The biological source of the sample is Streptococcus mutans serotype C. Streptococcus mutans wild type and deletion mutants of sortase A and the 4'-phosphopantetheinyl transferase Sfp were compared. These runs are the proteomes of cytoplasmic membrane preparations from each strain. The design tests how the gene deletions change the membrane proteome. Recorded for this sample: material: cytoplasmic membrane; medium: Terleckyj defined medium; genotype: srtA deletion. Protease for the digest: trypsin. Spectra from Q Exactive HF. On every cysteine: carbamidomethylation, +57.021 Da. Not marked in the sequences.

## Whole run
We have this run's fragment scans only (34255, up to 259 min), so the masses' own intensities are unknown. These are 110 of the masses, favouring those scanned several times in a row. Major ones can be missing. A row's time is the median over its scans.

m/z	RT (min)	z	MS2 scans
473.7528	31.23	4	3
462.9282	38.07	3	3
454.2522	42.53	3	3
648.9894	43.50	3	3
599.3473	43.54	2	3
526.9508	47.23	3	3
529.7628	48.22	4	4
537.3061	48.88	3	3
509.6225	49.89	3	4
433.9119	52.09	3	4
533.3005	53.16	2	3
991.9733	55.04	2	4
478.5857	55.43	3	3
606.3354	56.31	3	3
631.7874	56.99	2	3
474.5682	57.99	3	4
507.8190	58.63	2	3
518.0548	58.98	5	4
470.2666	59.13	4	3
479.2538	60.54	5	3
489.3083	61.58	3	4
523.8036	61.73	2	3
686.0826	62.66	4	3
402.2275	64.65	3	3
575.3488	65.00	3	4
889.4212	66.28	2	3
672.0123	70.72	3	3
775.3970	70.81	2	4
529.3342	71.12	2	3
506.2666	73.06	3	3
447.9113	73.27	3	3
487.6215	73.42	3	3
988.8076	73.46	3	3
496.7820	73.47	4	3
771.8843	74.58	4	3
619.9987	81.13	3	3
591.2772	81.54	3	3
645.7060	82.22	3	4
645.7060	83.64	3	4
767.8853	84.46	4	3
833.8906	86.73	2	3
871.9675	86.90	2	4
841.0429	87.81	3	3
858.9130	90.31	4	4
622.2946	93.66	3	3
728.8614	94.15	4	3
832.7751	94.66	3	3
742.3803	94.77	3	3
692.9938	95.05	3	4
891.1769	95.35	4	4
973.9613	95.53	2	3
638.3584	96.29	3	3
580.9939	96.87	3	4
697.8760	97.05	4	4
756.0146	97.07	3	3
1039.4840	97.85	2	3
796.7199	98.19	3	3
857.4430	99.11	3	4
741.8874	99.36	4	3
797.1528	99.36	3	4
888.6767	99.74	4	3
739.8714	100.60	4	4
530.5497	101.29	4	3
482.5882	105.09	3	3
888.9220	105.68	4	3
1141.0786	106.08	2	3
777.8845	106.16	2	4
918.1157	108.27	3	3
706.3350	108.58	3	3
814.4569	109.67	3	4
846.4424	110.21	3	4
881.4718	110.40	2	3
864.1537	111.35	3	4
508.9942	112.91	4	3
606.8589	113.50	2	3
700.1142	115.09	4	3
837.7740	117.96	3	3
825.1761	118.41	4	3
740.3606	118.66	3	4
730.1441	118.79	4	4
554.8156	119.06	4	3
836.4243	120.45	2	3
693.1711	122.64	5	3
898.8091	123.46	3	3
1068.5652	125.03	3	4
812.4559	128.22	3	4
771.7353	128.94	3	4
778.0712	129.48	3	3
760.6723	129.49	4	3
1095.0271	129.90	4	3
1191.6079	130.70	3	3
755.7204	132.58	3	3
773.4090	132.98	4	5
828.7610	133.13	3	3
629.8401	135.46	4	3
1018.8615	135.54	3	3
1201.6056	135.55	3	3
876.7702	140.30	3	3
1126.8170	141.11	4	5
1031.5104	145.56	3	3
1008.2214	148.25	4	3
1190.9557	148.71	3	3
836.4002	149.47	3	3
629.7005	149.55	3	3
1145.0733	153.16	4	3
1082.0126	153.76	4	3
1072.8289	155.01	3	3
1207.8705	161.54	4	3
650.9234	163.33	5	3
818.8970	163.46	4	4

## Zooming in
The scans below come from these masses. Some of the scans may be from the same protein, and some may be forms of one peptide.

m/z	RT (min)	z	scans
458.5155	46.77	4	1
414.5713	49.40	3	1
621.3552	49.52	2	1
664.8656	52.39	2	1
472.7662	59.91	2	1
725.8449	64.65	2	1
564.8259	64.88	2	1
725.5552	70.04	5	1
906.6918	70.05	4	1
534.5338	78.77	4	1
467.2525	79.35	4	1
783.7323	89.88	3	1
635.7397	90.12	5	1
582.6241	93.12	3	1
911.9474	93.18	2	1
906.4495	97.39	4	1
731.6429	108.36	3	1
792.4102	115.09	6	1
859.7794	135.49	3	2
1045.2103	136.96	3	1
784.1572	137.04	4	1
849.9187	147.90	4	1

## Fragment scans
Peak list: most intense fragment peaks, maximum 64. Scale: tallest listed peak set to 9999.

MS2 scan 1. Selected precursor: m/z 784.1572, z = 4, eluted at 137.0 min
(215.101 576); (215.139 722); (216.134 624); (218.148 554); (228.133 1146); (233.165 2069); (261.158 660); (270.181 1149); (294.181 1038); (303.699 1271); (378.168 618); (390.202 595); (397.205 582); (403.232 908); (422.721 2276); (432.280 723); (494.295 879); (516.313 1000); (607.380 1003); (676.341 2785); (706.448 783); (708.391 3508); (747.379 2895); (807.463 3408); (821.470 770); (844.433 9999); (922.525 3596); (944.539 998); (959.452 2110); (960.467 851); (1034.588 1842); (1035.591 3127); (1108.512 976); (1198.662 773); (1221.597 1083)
Matched peaks:
* 294.18 = y(2)
* 494.30 = y(4)
* 607.38 = y(5)
* 706.45 = y(6)
* 821.47 = y(7)
* 922.53 = y(8)
* 1035.59 = y(9)
* 1198.66 = y(10)
* 261.16 = b(2)
* 390.20 = b(3)
* 944.54 = b(8)
* 959.45 = b(17)-H2O++
* 233.17 = a(2)
Peptide matches:
* LFEALKEINTNNAQGEYYLTDVISIFK: 90%
Likely co-fragmented peptide: TIEQAHALDEILSKLNLKLDGVINIDVDPACLVER [z=5] - b(2) 215.14, y(4) 516.31, y(5) 676.34, y(6) 747.38, y(7) 844.43, b(11) 1221.60

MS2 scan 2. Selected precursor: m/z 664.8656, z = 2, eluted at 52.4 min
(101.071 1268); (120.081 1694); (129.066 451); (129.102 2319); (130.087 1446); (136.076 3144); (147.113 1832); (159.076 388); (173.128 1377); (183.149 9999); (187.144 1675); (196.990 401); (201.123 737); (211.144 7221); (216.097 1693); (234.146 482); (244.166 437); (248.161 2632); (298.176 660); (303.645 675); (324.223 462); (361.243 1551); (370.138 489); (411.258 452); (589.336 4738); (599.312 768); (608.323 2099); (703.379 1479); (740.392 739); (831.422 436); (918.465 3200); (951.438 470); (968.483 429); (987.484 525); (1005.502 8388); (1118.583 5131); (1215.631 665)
Matched peaks:
* 147.11 = y(1)
* 248.16 = y(2)
* 361.24 = y(3)
* 589.34 = y(5)
* 703.38 = y(6)
* 918.47 = y(8)
* 1005.50 = y(9)
* 1118.58 = y(10)
* 1215.63 = y(11)
* 608.32 = y(11)++
* 211.14 = b(2)
* 411.26 = b(4)
* 740.39 = b(7)
* 968.48 = b(9)
* 129.10 = y(1)-H2O
* 130.09 = y(1)-NH3
* 987.48 = y(9)-H2O
* 599.31 = y(11)-H2O++
* 183.15 = a(2)
* 173.13 = internal-LS-CO
* 201.12 = internal-LS
* 216.10 = internal-SQ
* 298.18 = internal-PLS
* 101.07 = Imm-Q
Peptide matches:
* LPLSSQNPMLTK: 99%

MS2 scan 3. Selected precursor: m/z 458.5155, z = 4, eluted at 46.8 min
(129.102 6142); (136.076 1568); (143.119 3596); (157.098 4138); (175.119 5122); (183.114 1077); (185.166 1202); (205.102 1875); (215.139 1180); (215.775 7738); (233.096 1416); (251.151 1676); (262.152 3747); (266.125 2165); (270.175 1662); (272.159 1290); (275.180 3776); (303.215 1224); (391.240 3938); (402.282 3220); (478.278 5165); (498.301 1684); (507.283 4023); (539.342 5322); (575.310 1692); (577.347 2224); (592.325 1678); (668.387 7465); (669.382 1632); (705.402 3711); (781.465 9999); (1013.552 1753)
Matched peaks:
* 175.12 = y(1)
* 303.22 = y(2)
* 402.28 = y(3)
* 539.34 = y(4)
* 270.18 = y(4)++
* 668.39 = y(5)
* 781.47 = y(6)
* 391.24 = y(6)++
* 1013.55 = y(8)
* 507.28 = y(8)++
* 592.33 = y(10)++
* 478.28 = b(4)
* 577.35 = b(5)
* 705.40 = b(7)
* 185.17 = a(2)
* 205.10 = internal-TM-CO
* 215.14 = internal-LT
* 233.10 = internal-TM
* 251.15 = internal-LH
* 266.13 = internal-HQ
* 272.16 = internal-GLT
Peptide matches:
* VLHQVAGLTMLEHVKR: 99%

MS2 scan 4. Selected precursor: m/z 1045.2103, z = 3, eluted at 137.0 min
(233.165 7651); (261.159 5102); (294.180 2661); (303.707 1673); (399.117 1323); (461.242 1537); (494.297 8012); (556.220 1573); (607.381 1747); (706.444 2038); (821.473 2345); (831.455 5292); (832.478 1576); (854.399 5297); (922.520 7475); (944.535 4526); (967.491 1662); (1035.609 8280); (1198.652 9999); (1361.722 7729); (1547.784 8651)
Same neutral mass as scan 1, in a different charge state and at about the same time. The peaks in common include scan 1's y(2), y(4), y(5), y(6), y(7), y(8), y(9) and y(10).
Matched peaks:
* 294.18 = y(2)
* 494.30 = y(4)
* 607.38 = y(5)
* 706.44 = y(6)
* 821.47 = y(7)
* 922.52 = y(8)
* 1035.61 = y(9)
* 1198.65 = y(10)
* 1361.72 = y(11)
* 1547.78 = y(13)
* 261.16 = b(2)
* 461.24 = b(4)
* 831.46 = b(7)
* 944.54 = b(8)
* 233.17 = a(2)
Peptide matches:
* LFEALKEINTNNAQGEYYLTDVISIFK: 99%

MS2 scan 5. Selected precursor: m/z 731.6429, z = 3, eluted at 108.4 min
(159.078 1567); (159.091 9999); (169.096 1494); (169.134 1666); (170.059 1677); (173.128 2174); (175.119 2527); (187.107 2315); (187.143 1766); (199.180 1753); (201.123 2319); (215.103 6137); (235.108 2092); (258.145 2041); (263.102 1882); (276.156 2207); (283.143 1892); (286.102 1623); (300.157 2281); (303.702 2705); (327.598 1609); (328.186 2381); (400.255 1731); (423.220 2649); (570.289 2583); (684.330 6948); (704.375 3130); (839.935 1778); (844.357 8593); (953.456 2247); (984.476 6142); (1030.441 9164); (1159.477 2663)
Matched peaks:
* 276.16 = y(2)
* 423.22 = y(3)
* 570.29 = y(4)
* 684.33 = y(5)
* 844.36 = y(6)
* 1030.44 = y(7)
* 1159.48 = y(8)
* 215.10 = b(2)
* 328.19 = b(3)
* 258.15 = y(2)-H2O
* 187.11 = a(2)
* 159.09 = Imm-W
Peptide matches:
* VDLADSTCTAEWCNFFEK: 90%

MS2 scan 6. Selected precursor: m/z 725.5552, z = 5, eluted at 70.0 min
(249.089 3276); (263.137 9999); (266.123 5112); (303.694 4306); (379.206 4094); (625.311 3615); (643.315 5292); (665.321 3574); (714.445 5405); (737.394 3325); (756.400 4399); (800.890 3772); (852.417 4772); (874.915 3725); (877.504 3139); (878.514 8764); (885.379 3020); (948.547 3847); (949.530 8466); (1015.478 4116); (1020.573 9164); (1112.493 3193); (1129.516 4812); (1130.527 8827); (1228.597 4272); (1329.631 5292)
Matched peaks:
* 737.39 = y(6)
* 852.42 = y(7)
* 1015.48 = y(8)
* 1129.52 = y(9)
* 1228.60 = y(10)
* 1329.63 = y(11)
* 665.32 = y(11)++
* 800.89 = y(14)++
* 266.12 = b(3)
* 379.21 = b(4)
* 643.32 = b(6)
* 756.40 = b(7)
* 874.92 = b(17)++
* 1112.49 = y(9)-NH3
* 625.31 = b(6)-H2O
Peptide matches:
* AGHLTYIGNAEVGHDVNFGAGTITVNYDGQNKYK: 90%

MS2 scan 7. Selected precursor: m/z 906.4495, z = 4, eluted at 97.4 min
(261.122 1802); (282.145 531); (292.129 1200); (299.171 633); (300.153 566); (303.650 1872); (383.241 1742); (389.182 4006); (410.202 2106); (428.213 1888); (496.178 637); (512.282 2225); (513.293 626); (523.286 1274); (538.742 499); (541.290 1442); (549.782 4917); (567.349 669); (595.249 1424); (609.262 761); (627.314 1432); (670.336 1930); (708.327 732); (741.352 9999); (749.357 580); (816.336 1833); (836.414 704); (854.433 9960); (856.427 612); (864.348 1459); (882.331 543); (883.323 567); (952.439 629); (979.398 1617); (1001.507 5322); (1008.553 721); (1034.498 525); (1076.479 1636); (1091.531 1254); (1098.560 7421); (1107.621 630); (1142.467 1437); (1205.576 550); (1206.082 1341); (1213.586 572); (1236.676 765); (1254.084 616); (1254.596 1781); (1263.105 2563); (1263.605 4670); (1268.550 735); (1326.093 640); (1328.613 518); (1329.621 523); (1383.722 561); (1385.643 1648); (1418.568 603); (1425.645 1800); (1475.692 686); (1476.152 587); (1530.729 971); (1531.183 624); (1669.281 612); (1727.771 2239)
Matched peaks:
* 383.24 = y(3)
* 512.28 = y(4)
* 627.31 = y(5)
* 741.35 = y(6)
* 854.43 = y(7)
* 1001.51 = y(8)
* 1098.56 = y(9)
* 549.78 = y(9)++
* 1213.59 = y(10)
* 1328.61 = y(11)
* 300.15 = b(3)
* 428.21 = b(4)
* 541.29 = b(5)
* 670.34 = b(6)
* 1008.55 = b(9)
* 1107.62 = b(10)
* 1236.68 = b(11)
* 1091.53 = b(18)++
* 1205.58 = b(20)++
* 1263.11 = b(21)++
* 836.41 = y(7)-H2O
* 282.15 = b(3)-H2O
* 410.20 = b(4)-H2O
* 523.29 = b(5)-H2O
* 1254.08 = b(21)-H2O++
* 1254.60 = b(21)-NH3++
* 299.17 = internal-GIQ
* 496.18 = internal-NDEH
* 1206.08 = b(20)++ iso1
* 1263.61 = b(21)++ iso1
* 1329.62 = y(11) iso1
Peptide matches:
* EGIQLEKPIVEFYYKNDDLDDPFINDEHVK: 99%

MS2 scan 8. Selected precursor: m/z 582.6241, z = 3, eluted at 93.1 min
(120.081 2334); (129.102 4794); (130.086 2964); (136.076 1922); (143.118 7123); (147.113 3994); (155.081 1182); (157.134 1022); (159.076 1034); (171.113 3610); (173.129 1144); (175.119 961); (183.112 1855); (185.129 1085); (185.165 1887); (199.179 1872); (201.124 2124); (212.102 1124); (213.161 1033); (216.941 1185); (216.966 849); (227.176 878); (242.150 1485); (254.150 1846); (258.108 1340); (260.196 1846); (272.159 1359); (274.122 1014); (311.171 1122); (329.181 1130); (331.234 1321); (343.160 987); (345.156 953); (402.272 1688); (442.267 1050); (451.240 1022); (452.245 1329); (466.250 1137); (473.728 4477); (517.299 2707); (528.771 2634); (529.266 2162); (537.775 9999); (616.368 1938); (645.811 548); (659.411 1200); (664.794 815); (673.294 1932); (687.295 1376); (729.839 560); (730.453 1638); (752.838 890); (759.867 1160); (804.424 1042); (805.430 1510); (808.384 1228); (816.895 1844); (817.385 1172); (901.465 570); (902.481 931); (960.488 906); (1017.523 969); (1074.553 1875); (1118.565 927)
Matched peaks: -
Peptide matches: no confident match

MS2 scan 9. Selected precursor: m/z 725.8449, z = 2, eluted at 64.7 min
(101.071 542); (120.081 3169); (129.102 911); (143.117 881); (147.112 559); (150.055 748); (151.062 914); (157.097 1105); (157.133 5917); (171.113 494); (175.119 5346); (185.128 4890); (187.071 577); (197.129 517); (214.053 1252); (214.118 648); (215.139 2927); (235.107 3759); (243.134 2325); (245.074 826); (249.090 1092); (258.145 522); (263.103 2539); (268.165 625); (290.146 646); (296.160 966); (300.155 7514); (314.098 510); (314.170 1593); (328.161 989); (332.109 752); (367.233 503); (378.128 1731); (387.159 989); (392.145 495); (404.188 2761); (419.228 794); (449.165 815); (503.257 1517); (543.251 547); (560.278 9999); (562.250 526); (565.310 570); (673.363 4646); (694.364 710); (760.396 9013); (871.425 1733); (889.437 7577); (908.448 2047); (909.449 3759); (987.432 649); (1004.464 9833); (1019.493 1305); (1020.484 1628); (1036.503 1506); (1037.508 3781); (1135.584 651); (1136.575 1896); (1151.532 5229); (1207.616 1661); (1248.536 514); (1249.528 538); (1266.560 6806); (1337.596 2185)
Matched peaks:
* 175.12 = y(1)
* 290.15 = y(2)
* 404.19 = y(3)
* 503.26 = y(4)
* 560.28 = y(5)
* 673.36 = y(6)
* 760.40 = y(7)
* 889.44 = y(8)
* 1004.46 = y(9)
* 1151.53 = y(10)
* 1266.56 = y(11)
* 1337.60 = y(12)
* 185.13 = b(2)
* 300.16 = b(3)
* 562.25 = b(5)
* 387.16 = y(3)-NH3
* 543.25 = y(5)-NH3
* 871.43 = y(8)-H2O
* 987.43 = y(9)-NH3
* 1249.53 = y(11)-NH3
* 157.13 = a(2)
* 129.10 = internal-GV-CO
* 143.12 = internal-LG-CO
* 157.10 = internal-GV
* 171.11 = internal-LG
* 187.07 = internal-AD
* 214.12 = internal-VN
* 235.11 = internal-DF-CO
* 258.15 = internal-SLG
* 263.10 = internal-DF
* 314.10 = internal-DES-H2O
* 332.11 = internal-DES
* 378.13 = internal-DFD
* 392.15 = internal-FDE
* 449.17 = internal-ADFD
* 120.08 = Imm-F
Peptide matches:
* LADFDESLGVNDR: 99%

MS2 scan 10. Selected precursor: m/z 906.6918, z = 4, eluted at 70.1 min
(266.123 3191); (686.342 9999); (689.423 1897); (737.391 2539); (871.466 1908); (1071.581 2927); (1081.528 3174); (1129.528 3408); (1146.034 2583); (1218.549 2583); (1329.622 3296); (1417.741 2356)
The same neutral mass as scan 6, in a different charge state and at about the same time. Recurring here: that scan's b(3), y(6), y(9) and y(11).
Matched peaks:
* 737.39 = y(6)
* 1129.53 = y(9)
* 1329.62 = y(11)
* 266.12 = b(3)
Peptide matches:
* AGHLTYIGNAEVGHDVNFGAGTITVNYDGQNKYK: 60%
* other: 40%

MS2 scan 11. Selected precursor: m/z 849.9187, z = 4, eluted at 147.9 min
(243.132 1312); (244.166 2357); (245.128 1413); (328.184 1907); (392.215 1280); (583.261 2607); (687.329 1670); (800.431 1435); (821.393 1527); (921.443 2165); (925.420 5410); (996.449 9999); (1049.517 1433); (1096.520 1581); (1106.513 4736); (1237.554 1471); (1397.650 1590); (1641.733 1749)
Matched peaks:
* 583.26 = y(4)
* 925.42 = y(7)
* 996.45 = y(8)
* 1397.65 = y(12)
* 821.39 = y(14)++
* 328.18 = b(3)
* 687.33 = b(6)
* 800.43 = b(7)
* 243.13 = internal-EL
* 245.13 = internal-PF
Peptide matches:
* IVDMVELLNEVDTQGVPFTSNVADNINYMR: 90%

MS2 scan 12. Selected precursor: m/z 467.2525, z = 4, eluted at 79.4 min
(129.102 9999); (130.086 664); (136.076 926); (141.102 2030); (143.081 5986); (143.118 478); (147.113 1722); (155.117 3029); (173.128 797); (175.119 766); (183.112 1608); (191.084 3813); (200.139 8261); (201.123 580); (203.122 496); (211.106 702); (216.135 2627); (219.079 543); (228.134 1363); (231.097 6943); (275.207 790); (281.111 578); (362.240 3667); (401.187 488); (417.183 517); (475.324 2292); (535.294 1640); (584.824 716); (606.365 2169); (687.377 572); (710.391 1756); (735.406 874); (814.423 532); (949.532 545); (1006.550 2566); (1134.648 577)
Matched peaks: -
Peptide matches: not identified

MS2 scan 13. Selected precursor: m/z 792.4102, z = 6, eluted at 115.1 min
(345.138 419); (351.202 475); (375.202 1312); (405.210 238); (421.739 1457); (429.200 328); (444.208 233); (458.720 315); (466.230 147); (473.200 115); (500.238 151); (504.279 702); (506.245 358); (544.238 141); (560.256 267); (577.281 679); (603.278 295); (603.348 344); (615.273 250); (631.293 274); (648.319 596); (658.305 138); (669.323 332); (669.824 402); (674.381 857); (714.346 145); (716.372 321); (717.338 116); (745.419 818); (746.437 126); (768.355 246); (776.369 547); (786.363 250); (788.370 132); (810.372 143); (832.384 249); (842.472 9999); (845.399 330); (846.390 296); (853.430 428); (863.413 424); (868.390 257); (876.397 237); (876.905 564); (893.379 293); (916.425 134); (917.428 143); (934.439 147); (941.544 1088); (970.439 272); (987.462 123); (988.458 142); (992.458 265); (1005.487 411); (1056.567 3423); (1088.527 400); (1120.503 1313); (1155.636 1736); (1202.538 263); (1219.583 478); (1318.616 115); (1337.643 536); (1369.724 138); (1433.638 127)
Matched peaks: -
Peptide matches: no peptide assigned

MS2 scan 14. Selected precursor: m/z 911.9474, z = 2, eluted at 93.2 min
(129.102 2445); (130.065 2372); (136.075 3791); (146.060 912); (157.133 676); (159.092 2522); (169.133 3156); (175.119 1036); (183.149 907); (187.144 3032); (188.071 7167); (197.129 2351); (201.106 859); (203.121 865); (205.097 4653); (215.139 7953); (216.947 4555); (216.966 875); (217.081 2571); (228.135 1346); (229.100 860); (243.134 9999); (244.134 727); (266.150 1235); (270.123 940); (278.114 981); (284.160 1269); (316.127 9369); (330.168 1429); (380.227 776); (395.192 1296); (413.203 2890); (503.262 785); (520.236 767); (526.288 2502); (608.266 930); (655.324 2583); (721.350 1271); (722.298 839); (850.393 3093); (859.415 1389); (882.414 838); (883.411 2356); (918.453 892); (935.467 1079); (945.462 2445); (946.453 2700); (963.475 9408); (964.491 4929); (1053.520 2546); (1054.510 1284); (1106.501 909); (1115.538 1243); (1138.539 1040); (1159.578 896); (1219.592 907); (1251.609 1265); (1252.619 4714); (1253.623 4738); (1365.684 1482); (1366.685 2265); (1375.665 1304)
Matched peaks:
* 205.10 = y(1)
* 859.42 = y(7)
* 243.13 = b(2)
* 520.24 = b(4)
* 722.30 = b(6)
* 850.39 = b(7)
* 963.48 = b(8)
* 1375.67 = b(12)
* 316.13 = y(2)-H2O
* 945.46 = b(8)-H2O
* 946.45 = b(8)-NH3
* 215.14 = a(2)
* 169.13 = internal-PV-CO
* 197.13 = internal-PV
* 217.08 = internal-SE
* 266.15 = internal-PVS-H2O
* 278.11 = internal-YN
* 284.16 = internal-PVS
* 413.20 = internal-PVSE
* 526.29 = internal-PVSEL
* 655.32 = internal-PVSELE
* 136.08 = Imm-Y
* 159.09 = Imm-W
Peptide matches:
* IEYNSDKIPVSELEW isolated at M+1: 99%

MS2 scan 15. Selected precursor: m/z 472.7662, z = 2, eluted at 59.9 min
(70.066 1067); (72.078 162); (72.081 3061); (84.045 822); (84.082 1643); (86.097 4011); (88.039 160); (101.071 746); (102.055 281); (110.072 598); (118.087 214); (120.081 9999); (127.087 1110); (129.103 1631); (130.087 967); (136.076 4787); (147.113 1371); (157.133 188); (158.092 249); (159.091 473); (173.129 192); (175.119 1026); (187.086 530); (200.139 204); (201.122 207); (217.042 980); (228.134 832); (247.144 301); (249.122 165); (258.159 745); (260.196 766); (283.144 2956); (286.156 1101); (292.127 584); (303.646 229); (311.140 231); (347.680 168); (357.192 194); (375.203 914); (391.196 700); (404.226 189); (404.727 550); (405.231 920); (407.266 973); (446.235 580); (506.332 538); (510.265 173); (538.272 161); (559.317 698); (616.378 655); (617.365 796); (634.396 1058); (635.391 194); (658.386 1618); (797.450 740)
Matched peaks:
* 147.11 = y(1)
* 260.20 = y(2)
* 407.27 = y(3)
* 506.33 = y(4)
* 634.40 = y(5)
* 797.45 = y(6)
* 311.14 = b(2)
* 538.27 = b(4)
* 129.10 = y(1)-H2O
* 130.09 = y(1)-NH3
* 617.37 = y(5)-NH3
* 283.14 = a(2)
* 200.14 = internal-QV-CO
* 228.13 = internal-QV
* 247.14 = internal-VF
* 375.20 = internal-QVF
* 391.20 = internal-YQV
* 72.08 = Imm-V
* 84.05 = Imm-Q-NH3
* 84.08 = Imm-K-NH3
* 86.10 = Imm-L/I
* 101.07 = Imm-Q
* 120.08 = Imm-F
* 136.08 = Imm-Y
Peptide matches:
* FYQVFIK: 99%

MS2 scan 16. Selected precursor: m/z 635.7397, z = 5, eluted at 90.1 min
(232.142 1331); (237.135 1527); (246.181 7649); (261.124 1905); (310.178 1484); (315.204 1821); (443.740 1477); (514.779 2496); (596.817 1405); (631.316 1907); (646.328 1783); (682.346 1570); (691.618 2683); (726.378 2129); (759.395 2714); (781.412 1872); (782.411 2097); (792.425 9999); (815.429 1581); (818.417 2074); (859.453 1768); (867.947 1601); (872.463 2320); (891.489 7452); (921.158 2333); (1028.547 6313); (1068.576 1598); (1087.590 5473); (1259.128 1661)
Matched peaks:
* 246.18 = y(2)
* 792.43 = y(7)
* 891.49 = y(8)
* 1028.55 = y(9)
* 514.78 = y(9)++
* 815.43 = y(22)+++
* 921.16 = y(25)+++
* 237.14 = internal-VH
* 261.12 = internal-PY
Peptide matches:
* NVTVGPYAHLRPNSVLEEAVHVGNFVEVK: 60%
* other: 40%
Likely co-fragmented peptide: QVVDAVNIPVIGAGGVADGR [z=3] - y(2) 232.14, y(7) 631.32, b(7) 726.38, y(10) 872.46, y(12) 1068.58

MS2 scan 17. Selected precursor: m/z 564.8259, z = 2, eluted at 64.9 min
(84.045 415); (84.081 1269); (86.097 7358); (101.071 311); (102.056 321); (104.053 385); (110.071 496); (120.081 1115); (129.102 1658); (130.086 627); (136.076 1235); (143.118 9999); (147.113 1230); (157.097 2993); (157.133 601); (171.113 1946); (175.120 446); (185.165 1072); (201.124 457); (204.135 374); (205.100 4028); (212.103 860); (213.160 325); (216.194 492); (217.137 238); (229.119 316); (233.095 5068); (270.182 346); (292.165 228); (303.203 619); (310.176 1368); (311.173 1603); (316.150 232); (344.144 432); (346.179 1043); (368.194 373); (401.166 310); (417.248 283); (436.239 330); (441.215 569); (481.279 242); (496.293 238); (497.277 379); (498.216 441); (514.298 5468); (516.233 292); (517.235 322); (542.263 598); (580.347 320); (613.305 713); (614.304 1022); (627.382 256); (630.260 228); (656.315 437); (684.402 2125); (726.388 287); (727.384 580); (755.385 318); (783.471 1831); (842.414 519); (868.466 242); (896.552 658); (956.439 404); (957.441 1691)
Matched peaks:
* 147.11 = y(1)
* 204.14 = y(2)
* 303.20 = y(3)
* 417.25 = y(4)
* 514.30 = y(5)
* 627.38 = y(6)
* 684.40 = y(7)
* 783.47 = y(8)
* 896.55 = y(9)
* 233.10 = b(2)
* 346.18 = b(3)
* 129.10 = y(1)-H2O
* 130.09 = y(1)-NH3
* 497.28 = y(5)-NH3
* 205.10 = a(2)
* 157.10 = internal-VG
* 185.17 = internal-IV-CO
* 212.10 = internal-PN
* 213.16 = internal-IV
* 270.18 = internal-IVG
* 311.17 = internal-PNV
* 368.19 = internal-PNVG
* 84.08 = Imm-K-NH3
* 86.10 = Imm-L/I
* 104.05 = Imm-M
Peptide matches:
* TMIVGIPNVGK: 99%
Likely co-fragmented peptide: GIDDIATMYK [z=2] - b(2) 171.11, y(2) 310.18, b(4) 401.17, y(3) 441.22, y(4) 542.26, y(5) 613.31, y(6) 726.39, y(8) 956.44

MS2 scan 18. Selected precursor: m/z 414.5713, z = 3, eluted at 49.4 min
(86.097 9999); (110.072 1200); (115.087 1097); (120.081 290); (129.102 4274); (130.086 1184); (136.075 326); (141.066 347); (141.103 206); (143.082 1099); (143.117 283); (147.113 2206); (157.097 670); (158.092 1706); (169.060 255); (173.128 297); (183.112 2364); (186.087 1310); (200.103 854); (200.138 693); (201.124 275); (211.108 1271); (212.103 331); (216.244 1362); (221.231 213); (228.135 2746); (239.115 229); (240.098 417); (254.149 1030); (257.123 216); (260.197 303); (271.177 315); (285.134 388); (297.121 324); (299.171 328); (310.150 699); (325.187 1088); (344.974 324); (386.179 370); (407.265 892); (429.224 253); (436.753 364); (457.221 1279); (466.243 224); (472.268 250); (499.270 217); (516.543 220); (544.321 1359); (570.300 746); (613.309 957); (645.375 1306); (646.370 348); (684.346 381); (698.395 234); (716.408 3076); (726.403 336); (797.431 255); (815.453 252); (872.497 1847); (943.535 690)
Matched peaks:
* 147.11 = y(1)
* 260.20 = y(2)
* 407.27 = y(3)
* 544.32 = y(4)
* 645.38 = y(5)
* 716.41 = y(6)
* 872.50 = y(8)
* 436.75 = y(8)++
* 943.54 = y(9)
* 472.27 = y(9)++
* 228.14 = b(2)
* 299.17 = b(3)
* 129.10 = y(1)-H2O
* 130.09 = y(1)-NH3
* 211.11 = b(2)-NH3
* 200.14 = a(2)
* 271.18 = a(3)
* 115.09 = internal-AA-CO
* 143.08 = internal-AA
* 157.10 = internal-GV
* 158.09 = internal-NA-CO
* 186.09 = internal-NA
* 200.10 = internal-AAG
* 239.12 = internal-TH
* 257.12 = internal-NAA
* 285.13 = internal-HF
* 310.15 = internal-ATH
* 386.18 = internal-THF
* 457.22 = internal-ATHF
* 499.27 = internal-THFI
* 86.10 = Imm-L/I
* 110.07 = Imm-H
* 120.08 = Imm-F
Peptide matches:
* LNAAGVATHFIK: 99%

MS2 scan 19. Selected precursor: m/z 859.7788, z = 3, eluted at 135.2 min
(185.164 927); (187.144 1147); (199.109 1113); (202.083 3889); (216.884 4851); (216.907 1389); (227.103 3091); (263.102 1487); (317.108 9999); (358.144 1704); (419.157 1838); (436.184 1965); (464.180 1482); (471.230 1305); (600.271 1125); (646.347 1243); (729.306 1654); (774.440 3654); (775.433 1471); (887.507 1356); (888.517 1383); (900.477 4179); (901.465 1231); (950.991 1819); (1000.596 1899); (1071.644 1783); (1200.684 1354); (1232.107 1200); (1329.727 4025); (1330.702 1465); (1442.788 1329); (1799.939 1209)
Matched peaks: -
Peptide matches: none found
A peptide near this m/z would explain some peaks: SNDFVLTPEMLEEAILKEGEALK [z=3] - b(2) 202.08, b(3) 317.11, b(4) 464.18, y(7) 774.44, y(10) 1071.64, y(11) 1200.68, y(12) 1329.73, y(16) 1799.94

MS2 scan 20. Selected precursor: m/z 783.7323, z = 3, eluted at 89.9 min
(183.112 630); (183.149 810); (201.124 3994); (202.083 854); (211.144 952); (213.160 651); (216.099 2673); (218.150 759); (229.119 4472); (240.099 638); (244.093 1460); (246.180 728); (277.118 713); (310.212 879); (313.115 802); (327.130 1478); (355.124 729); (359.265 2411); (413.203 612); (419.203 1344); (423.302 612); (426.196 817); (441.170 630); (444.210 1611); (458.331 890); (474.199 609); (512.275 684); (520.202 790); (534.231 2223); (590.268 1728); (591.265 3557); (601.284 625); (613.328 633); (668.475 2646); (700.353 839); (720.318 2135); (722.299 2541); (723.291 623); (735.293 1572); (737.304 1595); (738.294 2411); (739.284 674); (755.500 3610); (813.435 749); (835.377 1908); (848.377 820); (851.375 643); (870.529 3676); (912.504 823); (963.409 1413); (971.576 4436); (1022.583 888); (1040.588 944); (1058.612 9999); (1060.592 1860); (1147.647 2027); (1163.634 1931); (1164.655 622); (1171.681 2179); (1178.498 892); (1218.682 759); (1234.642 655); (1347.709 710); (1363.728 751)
Matched peaks:
* 246.18 = y(2)
* 359.27 = y(3)
* 458.33 = y(4)
* 668.48 = y(6)
* 755.50 = y(7)
* 870.53 = y(8)
* 971.58 = y(9)
* 1058.61 = y(10)
* 1171.68 = y(11)
* 229.12 = b(2)
* 444.21 = b(4)
* 720.32 = b(6)
* 848.38 = b(7)
* 963.41 = b(8)
* 1178.50 = b(10)
* 1040.59 = y(10)-H2O
* 426.20 = b(4)-H2O
* 201.12 = a(2)
* 183.15 = internal-PL-CO
* 211.14 = internal-PL
* 213.16 = internal-LV
* 216.10 = internal-SQ
* 244.09 = internal-QD
* 277.12 = internal-FE
* 310.21 = internal-PLV
* 413.20 = internal-DSPL
* 520.20 = internal-FEQD
Peptide matches:
* VESQFEQDSQISTDSPLVLVK: 99%

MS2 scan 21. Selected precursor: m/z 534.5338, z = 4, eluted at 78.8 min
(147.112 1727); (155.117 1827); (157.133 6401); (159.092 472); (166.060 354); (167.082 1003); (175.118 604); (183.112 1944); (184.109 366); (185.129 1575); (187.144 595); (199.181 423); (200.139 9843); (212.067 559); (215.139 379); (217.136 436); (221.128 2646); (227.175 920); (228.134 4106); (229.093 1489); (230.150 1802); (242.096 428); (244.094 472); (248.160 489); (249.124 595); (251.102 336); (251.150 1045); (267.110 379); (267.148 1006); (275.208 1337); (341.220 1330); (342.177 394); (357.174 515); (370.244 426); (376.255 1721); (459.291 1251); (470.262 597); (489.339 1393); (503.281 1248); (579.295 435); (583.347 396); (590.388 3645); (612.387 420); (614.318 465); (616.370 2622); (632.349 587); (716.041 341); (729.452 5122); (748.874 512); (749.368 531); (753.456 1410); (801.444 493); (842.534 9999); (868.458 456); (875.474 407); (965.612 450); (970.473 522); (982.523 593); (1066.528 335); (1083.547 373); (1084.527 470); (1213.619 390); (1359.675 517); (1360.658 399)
Matched peaks:
* 147.11 = y(1)
* 275.21 = y(2)
* 376.26 = y(3)
* 489.34 = y(4)
* 590.39 = y(5)
* 753.46 = y(6)
* 982.52 = y(8)
* 1359.68 = y(11)
* 748.87 = y(12)++
* 185.13 = b(2)
* 1066.53 = y(9)-NH3
* 1213.62 = y(10)-NH3
* 157.13 = a(2)
* 342.18 = internal-LNN
Peptide matches:
* ALNNLLHEFTNDYTLTKK: 99%
Likely co-fragmented peptide: NIILLDQLK [z=2] - b(2) 228.13, b(3) 341.22, y(4) 503.28, y(5) 616.37, y(6) 729.45, y(7) 842.53

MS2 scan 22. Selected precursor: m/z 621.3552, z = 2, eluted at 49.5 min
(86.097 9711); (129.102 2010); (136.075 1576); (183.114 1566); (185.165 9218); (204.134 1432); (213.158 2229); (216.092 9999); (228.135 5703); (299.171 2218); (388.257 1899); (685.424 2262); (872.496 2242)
The same neutral mass as scan 18, in a different charge state and at about the same time. The peaks in common include scan 18's b(2), b(3) and y(8).
Matched peaks:
* 872.50 = y(8)
* 228.14 = b(2)
* 299.17 = b(3)
* 129.10 = y(1)-H2O
* 86.10 = Imm-L/I
Peptide matches:
* LNAAGVATHFIK: 90%

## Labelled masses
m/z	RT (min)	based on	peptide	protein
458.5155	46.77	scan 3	VLHQVAGLTMLEHVKR	glmU
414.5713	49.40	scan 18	LNAAGVATHFIK	purC
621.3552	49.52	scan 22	LNAAGVATHFIK	purC
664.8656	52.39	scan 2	LPLSSQNPMLTK	Ribosome biogenesis GTPase A (Q8DUE2)
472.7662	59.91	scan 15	FYQVFIK	Ribosome biogenesis GTPase A (Q8DUE2)
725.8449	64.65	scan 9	LADFDESLGVNDR	glmU
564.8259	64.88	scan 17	TMIVGIPNVGK	Ribosome biogenesis GTPase A (Q8DUE2)
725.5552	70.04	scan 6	AGHLTYIGNAEVGHDVNFGAGTITVNYDGQNKYK	glmU
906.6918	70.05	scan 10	AGHLTYIGNAEVGHDVNFGAGTITVNYDGQNKYK (uncertain)	glmU, if the peptide is right
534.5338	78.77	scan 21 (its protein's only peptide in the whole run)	ALNNLLHEFTNDYTLTKK	CBS domain-containing protein (A0AAX1K2S9) (rests on one peptide)
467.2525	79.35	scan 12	unknown	-
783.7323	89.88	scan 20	VESQFEQDSQISTDSPLVLVK	LytTR family transcriptional regulator DNA-binding domain-containing protein (A0AAX1K1C5)
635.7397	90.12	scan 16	NVTVGPYAHLRPNSVLEEAVHVGNFVEVK (uncertain)	glmU, if the peptide is right
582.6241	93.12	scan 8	unknown	-
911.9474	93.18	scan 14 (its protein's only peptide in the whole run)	IEYNSDKIPVSELEW isolated at M+1	ABC transporter ATP-binding protein (Q8CM14) (rests on one peptide)
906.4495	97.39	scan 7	EGIQLEKPIVEFYYKNDDLDDPFINDEHVK	purC
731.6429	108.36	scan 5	VDLADSTCTAEWCNFFEK	Ribosome biogenesis GTPase A (Q8DUE2)
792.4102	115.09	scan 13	unknown	-
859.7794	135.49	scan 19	unknown	-
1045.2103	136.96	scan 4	LFEALKEINTNNAQGEYYLTDVISIFK	glmU
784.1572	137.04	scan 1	LFEALKEINTNNAQGEYYLTDVISIFK	glmU
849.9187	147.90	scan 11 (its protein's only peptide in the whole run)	IVDMVELLNEVDTQGVPFTSNVADNINYMR	gatC (rests on one peptide)

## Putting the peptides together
- Scans 1, 3, 4, 6 and 9: 4 peptides of Bifunctional protein GlmU (glmU, Q8DSX2). These scans cover residues 23-38, 180-206, 217-229 and 360-393 of its 459 residues. Scans 10 and 16 may belong here too.
- Scans 2, 5, 15 and 17: 4 peptides of Ribosome biogenesis GTPase A (SMU_993, Q8DUE2). These scans cover residues 36-47, 61-78, 124-134 and 255-261 of its 283 residues.
- Scans 7, 18 and 22: 2 peptides of Phosphoribosylaminoimidazole-succinocarboxamide synthase (purC, Q8DWL6). These scans cover residues 60-71 and 108-137 of its 235 residues.